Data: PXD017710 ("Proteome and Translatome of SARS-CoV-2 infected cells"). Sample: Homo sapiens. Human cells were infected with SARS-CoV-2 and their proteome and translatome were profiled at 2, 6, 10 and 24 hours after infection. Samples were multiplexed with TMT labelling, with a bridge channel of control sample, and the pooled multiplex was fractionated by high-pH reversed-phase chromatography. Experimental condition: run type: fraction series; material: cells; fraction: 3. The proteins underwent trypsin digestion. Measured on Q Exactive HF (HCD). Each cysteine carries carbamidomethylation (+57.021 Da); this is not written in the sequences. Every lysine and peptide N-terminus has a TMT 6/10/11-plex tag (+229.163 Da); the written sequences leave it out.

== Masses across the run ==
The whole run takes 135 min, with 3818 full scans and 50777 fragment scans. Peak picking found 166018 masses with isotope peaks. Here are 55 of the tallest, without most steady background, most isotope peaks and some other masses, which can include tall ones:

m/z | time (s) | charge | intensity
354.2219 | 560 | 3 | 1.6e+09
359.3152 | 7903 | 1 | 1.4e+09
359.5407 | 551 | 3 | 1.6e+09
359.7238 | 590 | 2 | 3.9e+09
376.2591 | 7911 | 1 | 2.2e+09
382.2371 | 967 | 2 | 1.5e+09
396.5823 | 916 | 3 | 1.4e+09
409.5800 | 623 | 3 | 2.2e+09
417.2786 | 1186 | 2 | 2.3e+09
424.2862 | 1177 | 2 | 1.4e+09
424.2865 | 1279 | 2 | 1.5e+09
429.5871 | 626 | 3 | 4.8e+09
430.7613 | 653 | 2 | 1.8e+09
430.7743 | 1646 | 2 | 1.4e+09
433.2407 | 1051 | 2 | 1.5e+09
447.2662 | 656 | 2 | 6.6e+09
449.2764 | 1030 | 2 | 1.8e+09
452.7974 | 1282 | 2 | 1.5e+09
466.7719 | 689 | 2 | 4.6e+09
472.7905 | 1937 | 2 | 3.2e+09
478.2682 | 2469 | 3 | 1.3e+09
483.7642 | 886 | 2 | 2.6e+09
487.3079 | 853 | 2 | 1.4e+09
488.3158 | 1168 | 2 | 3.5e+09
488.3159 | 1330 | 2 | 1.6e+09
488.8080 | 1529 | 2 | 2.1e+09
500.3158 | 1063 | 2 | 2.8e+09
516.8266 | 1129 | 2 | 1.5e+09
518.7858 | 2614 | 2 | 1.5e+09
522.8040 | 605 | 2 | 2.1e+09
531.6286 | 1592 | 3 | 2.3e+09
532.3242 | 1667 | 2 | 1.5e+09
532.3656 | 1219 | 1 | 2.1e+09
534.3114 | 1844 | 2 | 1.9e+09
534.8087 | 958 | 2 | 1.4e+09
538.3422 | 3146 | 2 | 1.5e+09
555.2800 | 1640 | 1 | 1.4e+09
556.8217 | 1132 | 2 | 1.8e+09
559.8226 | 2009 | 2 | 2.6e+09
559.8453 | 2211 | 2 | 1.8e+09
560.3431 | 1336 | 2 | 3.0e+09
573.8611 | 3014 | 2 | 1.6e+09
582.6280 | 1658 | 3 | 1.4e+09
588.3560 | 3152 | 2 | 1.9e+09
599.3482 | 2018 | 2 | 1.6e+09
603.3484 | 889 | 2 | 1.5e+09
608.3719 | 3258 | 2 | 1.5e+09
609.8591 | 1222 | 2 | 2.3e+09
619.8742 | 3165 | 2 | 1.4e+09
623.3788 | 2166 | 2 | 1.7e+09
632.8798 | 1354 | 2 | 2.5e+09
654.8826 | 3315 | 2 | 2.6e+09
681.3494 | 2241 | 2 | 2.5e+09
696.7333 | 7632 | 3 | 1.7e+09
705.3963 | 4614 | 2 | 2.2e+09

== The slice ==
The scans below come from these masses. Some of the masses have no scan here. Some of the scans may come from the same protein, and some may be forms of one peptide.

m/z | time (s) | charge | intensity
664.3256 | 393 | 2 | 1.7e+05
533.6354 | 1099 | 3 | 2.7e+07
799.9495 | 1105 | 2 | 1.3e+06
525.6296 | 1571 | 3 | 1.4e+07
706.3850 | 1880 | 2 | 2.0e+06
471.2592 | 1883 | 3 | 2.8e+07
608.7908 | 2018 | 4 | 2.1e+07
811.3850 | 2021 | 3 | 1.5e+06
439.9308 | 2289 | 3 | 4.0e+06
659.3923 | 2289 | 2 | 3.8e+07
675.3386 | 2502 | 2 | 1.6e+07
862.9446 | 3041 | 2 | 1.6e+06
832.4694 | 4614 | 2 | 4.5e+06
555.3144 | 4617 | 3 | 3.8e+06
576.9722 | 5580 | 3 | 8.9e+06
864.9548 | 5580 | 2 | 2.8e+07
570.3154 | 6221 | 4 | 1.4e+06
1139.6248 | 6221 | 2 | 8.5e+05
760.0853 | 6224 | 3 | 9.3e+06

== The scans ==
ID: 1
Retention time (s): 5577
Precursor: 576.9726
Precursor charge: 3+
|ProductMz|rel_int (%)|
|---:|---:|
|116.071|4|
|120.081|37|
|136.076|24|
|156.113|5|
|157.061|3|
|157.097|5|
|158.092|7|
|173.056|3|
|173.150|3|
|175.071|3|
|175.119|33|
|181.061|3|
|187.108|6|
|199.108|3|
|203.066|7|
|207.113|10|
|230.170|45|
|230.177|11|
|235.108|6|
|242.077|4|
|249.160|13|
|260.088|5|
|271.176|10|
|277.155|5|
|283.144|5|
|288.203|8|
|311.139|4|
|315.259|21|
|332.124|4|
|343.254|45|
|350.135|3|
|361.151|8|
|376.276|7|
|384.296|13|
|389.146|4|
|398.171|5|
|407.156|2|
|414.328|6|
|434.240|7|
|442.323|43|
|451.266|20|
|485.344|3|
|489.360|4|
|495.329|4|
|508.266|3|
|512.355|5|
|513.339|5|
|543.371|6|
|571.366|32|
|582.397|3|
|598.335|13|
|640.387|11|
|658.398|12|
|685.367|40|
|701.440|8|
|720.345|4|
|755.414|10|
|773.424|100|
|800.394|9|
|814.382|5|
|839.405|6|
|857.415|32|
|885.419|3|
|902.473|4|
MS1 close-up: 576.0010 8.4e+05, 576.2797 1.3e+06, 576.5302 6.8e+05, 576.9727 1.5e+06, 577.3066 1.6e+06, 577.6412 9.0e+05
Candidate: IVESDVGDSFYIR
Estimated probability: 99%
Protein: Tight junction protein 1 (TJP1, Q07157)
Peak identities: immonium F = 120.081, immonium Y = 136.076, VG internal = 157.097, y1-NH3 = 158.092, GD internal = 173.056, SD-CO internal = 175.071, y1 = 175.119, SD internal = 203.066, SF-CO internal = 207.113, whole tag = 230.170, SF internal = 235.108, GDS-H2O internal = 242.077, YI-CO internal = 249.160, GDS internal = 260.088, y2-NH3 = 271.176, YI internal = 277.155, FY-CO internal = 283.144, y2 = 288.203, FY internal = 311.139, a1 = 315.259, DSF-H2O internal = 332.124, b1 = 343.254, DSF internal = 350.135, SFY internal = 398.171, GDSF internal = 407.156, a2 = 414.328, y3-NH3 = 434.240, b2 = 442.323, y3 = 451.266, a3 = 543.371, b3 = 571.366, y4 = 598.335, b4-H2O = 640.387, b4 = 658.398, y5 = 685.367, b5-H2O = 755.414, b5 = 773.424, y6 = 800.394, y7-H2O = 839.405, y7 = 857.415

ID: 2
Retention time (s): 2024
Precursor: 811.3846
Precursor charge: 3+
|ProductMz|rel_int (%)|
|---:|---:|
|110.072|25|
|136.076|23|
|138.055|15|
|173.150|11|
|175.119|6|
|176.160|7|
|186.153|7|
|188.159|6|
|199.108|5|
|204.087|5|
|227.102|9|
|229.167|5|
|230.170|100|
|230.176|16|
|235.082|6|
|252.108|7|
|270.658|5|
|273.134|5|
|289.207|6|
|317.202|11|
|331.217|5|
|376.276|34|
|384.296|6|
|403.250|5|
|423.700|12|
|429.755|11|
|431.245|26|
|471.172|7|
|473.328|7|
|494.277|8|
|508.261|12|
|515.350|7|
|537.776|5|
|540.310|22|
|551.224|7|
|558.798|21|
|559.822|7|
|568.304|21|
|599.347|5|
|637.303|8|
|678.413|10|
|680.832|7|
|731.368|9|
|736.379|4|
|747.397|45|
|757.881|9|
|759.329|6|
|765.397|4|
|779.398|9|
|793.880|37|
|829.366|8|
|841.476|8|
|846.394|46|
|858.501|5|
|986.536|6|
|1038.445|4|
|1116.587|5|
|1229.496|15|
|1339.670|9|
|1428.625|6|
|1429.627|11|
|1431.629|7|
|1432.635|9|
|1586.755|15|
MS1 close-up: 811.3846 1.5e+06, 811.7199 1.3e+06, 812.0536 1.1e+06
Candidate: SNHYDPEEDEEYYRK
Estimated probability: 99%
Protein: Tight junction protein 1 (TJP1, Q07157)
Peak identities: immonium H = 110.072, immonium Y = 136.076, PE-CO internal = 199.108, PE internal = 227.102, whole tag = 230.170, NH internal = 252.108, a1 = 289.207, b1 = 317.202, y1 = 376.276, a2 = 403.250, b5^2+ = 423.700, y4^2+ = 429.755, b2 = 431.245, DPEE internal = 471.172, y5^2+ = 494.277, y2-NH3 = 515.350, a3 = 540.310, y6^2+ = 558.798, b3 = 568.304, y3-NH3 = 678.413, y8^2+ = 680.832, b4 = 731.368, y10^2+ = 793.880, b5-NH3 = 829.366, y4-NH3 = 841.476, b5 = 846.394, y4 = 858.501, y6 = 1116.587, y10 = 1586.755

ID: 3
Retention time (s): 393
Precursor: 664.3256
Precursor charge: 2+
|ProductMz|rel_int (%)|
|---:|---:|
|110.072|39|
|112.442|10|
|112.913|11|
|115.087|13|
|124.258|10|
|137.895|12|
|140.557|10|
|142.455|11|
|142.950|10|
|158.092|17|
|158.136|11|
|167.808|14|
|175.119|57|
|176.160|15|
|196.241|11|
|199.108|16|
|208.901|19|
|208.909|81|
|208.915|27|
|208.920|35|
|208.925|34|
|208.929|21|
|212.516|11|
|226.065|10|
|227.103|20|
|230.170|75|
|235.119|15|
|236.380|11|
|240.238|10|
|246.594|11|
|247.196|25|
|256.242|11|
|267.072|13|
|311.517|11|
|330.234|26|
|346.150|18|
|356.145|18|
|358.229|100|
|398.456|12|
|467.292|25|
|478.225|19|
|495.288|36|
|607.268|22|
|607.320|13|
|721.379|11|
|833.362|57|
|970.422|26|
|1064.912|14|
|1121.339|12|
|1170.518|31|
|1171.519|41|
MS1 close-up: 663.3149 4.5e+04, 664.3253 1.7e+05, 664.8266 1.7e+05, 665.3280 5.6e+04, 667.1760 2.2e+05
Candidate: QHPEESSER
Estimated probability: 98%
Protein: Tight junction protein 1 (TJP1, Q07157)
Peak identities: immonium H = 110.072, y1-NH3 = 158.092, y1 = 175.119, whole tag = 230.170, a1 = 330.234, PEE internal = 356.145, b1 = 358.229, a2 = 467.292, y4 = 478.225, b2 = 495.288, y5 = 607.268, b4 = 721.379, y7 = 833.362, y8 = 970.422

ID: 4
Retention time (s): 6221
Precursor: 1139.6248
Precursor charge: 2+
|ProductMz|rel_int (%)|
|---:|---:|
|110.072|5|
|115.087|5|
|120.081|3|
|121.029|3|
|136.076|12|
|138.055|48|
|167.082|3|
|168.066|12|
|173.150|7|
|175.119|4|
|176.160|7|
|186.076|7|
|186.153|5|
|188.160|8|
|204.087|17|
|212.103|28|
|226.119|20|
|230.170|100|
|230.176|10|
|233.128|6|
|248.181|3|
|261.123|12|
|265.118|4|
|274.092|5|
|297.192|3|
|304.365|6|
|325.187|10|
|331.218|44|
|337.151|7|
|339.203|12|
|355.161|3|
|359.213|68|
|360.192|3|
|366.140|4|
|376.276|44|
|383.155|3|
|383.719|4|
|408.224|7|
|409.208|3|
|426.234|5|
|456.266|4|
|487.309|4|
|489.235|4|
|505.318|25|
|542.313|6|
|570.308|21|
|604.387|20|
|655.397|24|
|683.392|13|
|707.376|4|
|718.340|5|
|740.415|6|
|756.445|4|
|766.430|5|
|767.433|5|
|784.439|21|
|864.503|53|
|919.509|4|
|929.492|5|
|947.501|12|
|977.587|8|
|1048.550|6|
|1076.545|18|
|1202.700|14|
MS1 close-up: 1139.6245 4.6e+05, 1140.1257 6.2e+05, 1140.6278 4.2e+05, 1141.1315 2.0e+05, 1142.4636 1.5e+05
Candidate: EPNLTYEPQLPYVEK
Estimated probability: 99%
Protein: Tight junction protein 1 (TJP1, Q07157)
Peak identities: immonium Y = 136.076, PN internal = 212.103, PQ internal = 226.119, whole tag = 230.170, PY-CO internal = 233.128, PY internal = 261.123, TY internal = 265.118, PNL internal = 325.187, a1 = 331.218, EPQ-H2O internal = 337.151, PQL internal = 339.203, EPQ internal = 355.161, b1 = 359.213, PYV internal = 360.192, y1 = 376.276, PNLT internal = 426.234, b2 = 456.266, y2-H2O = 487.309, PYVE internal = 489.235, y2 = 505.318, a3 = 542.313, b3 = 570.308, y3 = 604.387, a4 = 655.397, b4 = 683.392, PNLTYE internal = 718.340, a5 = 756.445, b5-H2O = 766.430, b5-H2O isotope = 767.433, b5 = 784.439, y5 = 864.503, a6 = 919.509, b6-H2O = 929.492, b6 = 947.501, y6 = 977.587, a7 = 1048.550, b7 = 1076.545, y8 = 1202.700

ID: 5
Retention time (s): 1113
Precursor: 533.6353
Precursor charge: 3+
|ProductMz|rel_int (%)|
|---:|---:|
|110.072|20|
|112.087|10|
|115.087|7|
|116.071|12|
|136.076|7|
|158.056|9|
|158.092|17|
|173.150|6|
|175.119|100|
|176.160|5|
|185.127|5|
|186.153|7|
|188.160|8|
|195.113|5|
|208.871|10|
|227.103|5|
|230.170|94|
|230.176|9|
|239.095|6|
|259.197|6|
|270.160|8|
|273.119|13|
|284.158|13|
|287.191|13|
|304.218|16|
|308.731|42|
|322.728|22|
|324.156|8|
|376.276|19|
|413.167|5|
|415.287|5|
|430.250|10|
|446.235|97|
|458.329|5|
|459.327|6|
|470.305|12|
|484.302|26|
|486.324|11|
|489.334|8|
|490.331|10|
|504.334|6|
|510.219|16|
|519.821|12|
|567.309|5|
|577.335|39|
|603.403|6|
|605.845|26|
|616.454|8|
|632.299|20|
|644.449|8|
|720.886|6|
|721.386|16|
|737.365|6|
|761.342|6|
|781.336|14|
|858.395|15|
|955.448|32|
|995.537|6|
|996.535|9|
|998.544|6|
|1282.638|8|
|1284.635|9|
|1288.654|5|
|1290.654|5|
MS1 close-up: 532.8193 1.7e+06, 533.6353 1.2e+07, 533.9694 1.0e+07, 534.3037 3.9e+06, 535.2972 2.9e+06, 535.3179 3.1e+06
Candidate: GKPPEADGVDR
Estimated probability: 99%
Protein: Tight junction protein 1 (TJP1, Q07157)
Peak identities: immonium R-NH3 = 112.087, y1-NH3 = 158.092, y1 = 175.119, y3^2+ = 195.113, PE internal = 227.103, whole tag = 230.170, a1 = 259.197, y2-NH3 = 273.119, b1 = 287.191, b2^2+ = 322.728, PPE internal = 324.156, PEAD internal = 413.167, y4 = 446.235, b5^2+ = 484.302, PPEAD internal = 510.219, b6^2+ = 519.821, b7^2+ = 577.335, b8^2+ = 605.845, a2 = 616.454, y6 = 632.299, b2 = 644.449, y7 = 761.342, y8 = 858.395, y9 = 955.448

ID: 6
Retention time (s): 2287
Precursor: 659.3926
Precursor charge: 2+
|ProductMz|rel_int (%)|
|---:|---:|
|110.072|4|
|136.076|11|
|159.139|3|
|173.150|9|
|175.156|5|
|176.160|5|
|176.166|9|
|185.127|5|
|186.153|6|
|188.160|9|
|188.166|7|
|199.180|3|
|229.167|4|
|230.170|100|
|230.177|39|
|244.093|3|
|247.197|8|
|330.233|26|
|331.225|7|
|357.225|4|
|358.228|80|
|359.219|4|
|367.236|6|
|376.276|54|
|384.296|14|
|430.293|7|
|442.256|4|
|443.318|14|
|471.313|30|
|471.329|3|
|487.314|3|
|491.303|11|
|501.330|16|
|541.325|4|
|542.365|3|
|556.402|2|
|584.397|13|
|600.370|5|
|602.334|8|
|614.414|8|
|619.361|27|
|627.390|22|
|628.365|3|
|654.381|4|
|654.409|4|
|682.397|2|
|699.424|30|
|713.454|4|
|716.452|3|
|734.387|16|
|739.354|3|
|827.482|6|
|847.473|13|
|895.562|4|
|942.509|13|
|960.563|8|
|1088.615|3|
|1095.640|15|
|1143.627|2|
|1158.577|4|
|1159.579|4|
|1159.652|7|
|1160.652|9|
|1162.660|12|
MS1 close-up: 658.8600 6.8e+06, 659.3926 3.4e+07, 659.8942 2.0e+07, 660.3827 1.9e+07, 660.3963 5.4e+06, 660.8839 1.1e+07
Candidate: QIIDQDK
Estimated probability: 99%
Protein: Tight junction protein 1 (TJP1, Q07157)
Peak identities: whole tag = 230.170, DQ internal = 244.093, a1 = 330.233, b1 = 358.228, y1 = 376.276, a2 = 443.318, b2 = 471.313, y2 = 491.303, a3 = 556.402, b3 = 584.397, y3-NH3 = 602.334, y3 = 619.361, b4-NH3 = 682.397, b4 = 699.424, y4 = 734.387, b5 = 827.482, y5 = 847.473, b6 = 942.509, y6 = 960.563

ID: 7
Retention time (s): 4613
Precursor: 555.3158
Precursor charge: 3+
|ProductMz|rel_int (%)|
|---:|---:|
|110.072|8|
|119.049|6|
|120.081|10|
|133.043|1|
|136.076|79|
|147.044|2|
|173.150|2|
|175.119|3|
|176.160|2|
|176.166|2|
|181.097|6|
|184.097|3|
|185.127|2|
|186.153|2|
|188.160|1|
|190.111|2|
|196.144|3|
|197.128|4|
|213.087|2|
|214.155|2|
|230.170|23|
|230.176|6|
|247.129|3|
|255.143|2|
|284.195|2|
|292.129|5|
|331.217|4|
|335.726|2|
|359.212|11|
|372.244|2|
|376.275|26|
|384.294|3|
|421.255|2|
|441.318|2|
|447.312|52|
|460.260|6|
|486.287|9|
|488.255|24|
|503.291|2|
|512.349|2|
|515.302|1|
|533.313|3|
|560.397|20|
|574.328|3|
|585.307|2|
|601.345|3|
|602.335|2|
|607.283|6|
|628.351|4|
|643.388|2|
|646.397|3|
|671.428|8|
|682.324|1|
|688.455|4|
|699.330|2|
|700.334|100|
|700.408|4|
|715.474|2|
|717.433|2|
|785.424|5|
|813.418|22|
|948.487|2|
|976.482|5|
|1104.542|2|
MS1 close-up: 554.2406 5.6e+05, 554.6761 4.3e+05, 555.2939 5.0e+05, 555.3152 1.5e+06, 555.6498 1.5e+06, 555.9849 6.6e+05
Candidate: EEPDIYQIAK
Estimated probability: 99%
Protein: Tight junction protein 1 (TJP1, Q07157)
Peak identities: immonium Y = 136.076, IA internal = 185.127, PD internal = 213.087, whole tag = 230.170, YQ internal = 292.129, a1 = 331.217, b1 = 359.212, y1 = 376.275, y2 = 447.312, a2 = 460.260, b2 = 488.255, y3 = 560.397, b3 = 585.307, y4-NH3 = 671.428, b4-H2O = 682.324, y4 = 688.455, b4 = 700.334, a5 = 785.424, b5 = 813.418, a6 = 948.487, b6 = 976.482, b7 = 1104.542

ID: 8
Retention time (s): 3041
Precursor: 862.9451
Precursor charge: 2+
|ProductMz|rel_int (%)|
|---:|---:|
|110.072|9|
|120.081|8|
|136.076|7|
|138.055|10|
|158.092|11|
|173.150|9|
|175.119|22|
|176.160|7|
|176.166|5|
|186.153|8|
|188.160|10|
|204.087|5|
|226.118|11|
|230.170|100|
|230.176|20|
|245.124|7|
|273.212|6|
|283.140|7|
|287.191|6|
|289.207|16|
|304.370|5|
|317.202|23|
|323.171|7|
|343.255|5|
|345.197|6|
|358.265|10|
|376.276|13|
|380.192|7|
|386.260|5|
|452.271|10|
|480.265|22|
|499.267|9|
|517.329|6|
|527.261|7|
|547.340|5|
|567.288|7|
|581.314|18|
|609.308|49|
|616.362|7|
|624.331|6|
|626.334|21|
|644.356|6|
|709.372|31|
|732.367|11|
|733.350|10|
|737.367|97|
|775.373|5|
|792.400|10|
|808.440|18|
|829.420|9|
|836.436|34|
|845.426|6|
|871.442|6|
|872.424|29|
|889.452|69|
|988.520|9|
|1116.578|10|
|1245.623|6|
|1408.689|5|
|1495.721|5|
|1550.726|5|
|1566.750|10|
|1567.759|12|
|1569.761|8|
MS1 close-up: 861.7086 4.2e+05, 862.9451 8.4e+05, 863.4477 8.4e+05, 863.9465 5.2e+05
Candidate: SYEQVPPQGFTSR
Estimated probability: 99%
Protein: Tight junction protein 1 (TJP1, Q07157)
Peak identities: immonium F = 120.081, immonium Y = 136.076, y1-NH3 = 158.092, y1 = 175.119, PQ internal = 226.118, whole tag = 230.170, y2-NH3 = 245.124, PQG internal = 283.140, a1 = 289.207, b1 = 317.202, PPQ internal = 323.171, PPQG internal = 380.192, a2 = 452.271, b2 = 480.265, PPQGF internal = 527.261, y5 = 567.288, a3 = 581.314, b3 = 609.308, a4 = 709.372, b4 = 737.367, y7-NH3 = 775.373, y7 = 792.400, a5 = 808.440, b5 = 836.436, y8-H2O = 871.442, y8-NH3 = 872.424, y8 = 889.452, y9 = 988.520, y10 = 1116.578, y11 = 1245.623, y12 = 1408.689

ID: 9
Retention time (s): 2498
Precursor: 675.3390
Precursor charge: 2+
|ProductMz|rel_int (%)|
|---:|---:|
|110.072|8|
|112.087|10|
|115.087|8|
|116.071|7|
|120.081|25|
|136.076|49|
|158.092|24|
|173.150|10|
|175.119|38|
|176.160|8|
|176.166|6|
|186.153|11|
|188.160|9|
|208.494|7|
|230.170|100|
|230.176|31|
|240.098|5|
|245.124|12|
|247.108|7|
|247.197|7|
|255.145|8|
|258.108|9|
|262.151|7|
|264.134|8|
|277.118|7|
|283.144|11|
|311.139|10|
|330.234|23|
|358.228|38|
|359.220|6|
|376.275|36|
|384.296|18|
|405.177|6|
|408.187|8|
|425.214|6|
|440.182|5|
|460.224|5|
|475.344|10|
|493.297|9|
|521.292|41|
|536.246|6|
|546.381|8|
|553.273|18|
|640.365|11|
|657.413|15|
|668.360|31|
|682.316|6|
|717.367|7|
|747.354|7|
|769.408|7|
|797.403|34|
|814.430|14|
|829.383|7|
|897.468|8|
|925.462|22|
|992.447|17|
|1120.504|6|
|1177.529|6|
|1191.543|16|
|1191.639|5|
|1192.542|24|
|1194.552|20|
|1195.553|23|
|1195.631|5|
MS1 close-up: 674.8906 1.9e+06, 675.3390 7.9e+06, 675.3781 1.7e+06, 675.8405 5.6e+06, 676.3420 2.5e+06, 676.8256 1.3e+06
Candidate: QYFEQYSR
Estimated probability: 99%
Protein: Tight junction protein 1 (TJP1, Q07157)
Peak identities: immonium R-NH3 = 112.087, immonium F = 120.081, immonium Y = 136.076, y1-NH3 = 158.092, y1 = 175.119, whole tag = 230.170, EQ-H2O internal = 240.098, y2-NH3 = 245.124, EQ internal = 258.108, y2 = 262.151, FE internal = 277.118, YF-CO internal = 283.144, YF internal = 311.139, a1 = 330.234, b1 = 358.228, FEQ internal = 405.177, y3-NH3 = 408.187, y3 = 425.214, YFE internal = 440.182, a2 = 493.297, b2 = 521.292, y4-NH3 = 536.246, y4 = 553.273, a3 = 640.365, b3 = 668.360, y5 = 682.316, a4 = 769.408, b4 = 797.403, y6 = 829.383, a5 = 897.468, b5 = 925.462, y7 = 992.447

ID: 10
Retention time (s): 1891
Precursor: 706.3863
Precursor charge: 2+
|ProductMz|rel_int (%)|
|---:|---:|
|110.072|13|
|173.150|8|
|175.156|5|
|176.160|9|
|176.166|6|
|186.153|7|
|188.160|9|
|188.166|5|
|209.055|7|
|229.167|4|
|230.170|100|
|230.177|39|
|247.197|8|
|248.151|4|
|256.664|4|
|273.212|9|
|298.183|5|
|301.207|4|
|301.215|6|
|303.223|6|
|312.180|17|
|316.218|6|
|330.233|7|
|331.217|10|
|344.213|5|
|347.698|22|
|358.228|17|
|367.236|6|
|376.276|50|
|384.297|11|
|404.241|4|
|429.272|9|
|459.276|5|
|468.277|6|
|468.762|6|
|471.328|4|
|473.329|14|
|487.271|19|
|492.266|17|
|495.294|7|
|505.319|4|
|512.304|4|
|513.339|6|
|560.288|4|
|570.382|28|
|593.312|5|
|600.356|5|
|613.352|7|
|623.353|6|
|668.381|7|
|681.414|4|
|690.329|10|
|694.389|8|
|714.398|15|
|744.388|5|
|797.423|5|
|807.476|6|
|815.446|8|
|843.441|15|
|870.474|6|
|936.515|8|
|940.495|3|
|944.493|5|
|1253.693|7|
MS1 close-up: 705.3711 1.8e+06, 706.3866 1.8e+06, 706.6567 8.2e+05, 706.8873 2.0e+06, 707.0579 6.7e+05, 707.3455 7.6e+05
Candidate: THFEYEK
Estimated probability: 99%
Protein: Tight junction protein 1 (TJP1, Q07157)
Peak identities: immonium H = 110.072, whole tag = 230.170, a1 = 303.223, b1 = 331.217, y1 = 376.276, b2 = 468.277, y2 = 505.319, y3 = 668.381, b4 = 744.388, y4 = 797.423, y5 = 944.493

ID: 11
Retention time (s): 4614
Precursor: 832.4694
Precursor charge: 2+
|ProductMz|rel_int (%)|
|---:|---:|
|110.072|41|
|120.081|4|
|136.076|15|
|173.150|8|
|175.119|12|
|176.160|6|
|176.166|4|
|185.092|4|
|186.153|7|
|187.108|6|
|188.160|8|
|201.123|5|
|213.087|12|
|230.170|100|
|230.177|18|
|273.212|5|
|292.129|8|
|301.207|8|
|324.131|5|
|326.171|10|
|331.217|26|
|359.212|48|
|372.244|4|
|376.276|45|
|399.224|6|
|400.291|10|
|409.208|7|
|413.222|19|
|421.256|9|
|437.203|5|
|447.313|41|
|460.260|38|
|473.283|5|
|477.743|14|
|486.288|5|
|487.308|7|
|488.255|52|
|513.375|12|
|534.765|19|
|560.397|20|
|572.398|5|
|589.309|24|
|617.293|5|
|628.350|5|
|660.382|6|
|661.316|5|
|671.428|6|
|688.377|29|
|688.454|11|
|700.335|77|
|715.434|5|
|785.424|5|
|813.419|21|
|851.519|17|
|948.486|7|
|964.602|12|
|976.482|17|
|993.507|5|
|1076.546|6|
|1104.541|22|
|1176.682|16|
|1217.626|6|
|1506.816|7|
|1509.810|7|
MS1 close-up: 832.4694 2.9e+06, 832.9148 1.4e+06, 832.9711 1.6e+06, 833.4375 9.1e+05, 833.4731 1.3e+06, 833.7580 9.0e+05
The same neutral mass as scan 7, in a different charge state and at about the same time. Shared peaks include that scan's b4, b5, b6, b7, y1, y2, y3 and y4.
Candidate: EEPDIYQIAK
Estimated probability: 99%
Protein: Tight junction protein 1 (TJP1, Q07157)
Peak identities: immonium Y = 136.076, PD-CO internal = 185.092, PD internal = 213.087, whole tag = 230.170, YQ internal = 292.129, PDI internal = 326.171, a1 = 331.217, b1 = 359.212, y1 = 376.276, y2 = 447.313, a2 = 460.260, b2 = 488.255, y3 = 560.397, PDIYQ internal = 617.293, y4-NH3 = 671.428, y4 = 688.454, b4 = 700.335, a5 = 785.424, b5 = 813.419, y5 = 851.519, a6 = 948.486, y6 = 964.602, b6 = 976.482, a7 = 1076.546, b7 = 1104.541, y8 = 1176.682, b8 = 1217.626

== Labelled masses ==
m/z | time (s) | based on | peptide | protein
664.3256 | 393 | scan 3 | QHPEESSER | TJP1
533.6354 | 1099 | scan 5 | GKPPEADGVDR | TJP1
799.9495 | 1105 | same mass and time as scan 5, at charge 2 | GKPPEADGVDR | TJP1
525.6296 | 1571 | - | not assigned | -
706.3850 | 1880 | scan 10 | THFEYEK | TJP1
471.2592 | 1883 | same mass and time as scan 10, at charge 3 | THFEYEK | TJP1
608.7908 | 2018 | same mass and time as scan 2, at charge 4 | SNHYDPEEDEEYYRK | TJP1
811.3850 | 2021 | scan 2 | SNHYDPEEDEEYYRK | TJP1
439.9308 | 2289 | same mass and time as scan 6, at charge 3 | QIIDQDK | TJP1
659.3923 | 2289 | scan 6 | QIIDQDK | TJP1
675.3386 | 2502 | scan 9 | QYFEQYSR | TJP1
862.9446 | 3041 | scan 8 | SYEQVPPQGFTSR | TJP1
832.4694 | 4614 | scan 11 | EEPDIYQIAK | TJP1
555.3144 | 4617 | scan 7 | EEPDIYQIAK | TJP1
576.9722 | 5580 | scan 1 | IVESDVGDSFYIR | TJP1
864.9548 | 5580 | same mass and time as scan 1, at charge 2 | IVESDVGDSFYIR | TJP1
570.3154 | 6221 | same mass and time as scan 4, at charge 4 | EPNLTYEPQLPYVEK | TJP1
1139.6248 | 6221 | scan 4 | EPNLTYEPQLPYVEK | TJP1
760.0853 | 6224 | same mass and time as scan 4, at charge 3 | EPNLTYEPQLPYVEK | TJP1

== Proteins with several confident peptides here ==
- Scans 1, 2, 3, 4, 5, 6, 7, 8, 9, 10 and 11: 10 peptides of Tight junction protein 1 (TJP1, Q07157). These scans cover residues 510-529, 664-673, 696-702, 1034-1048, 1118-1126, 1190-1210, 1343-1357 and 1402-1412 of its 1748 residues.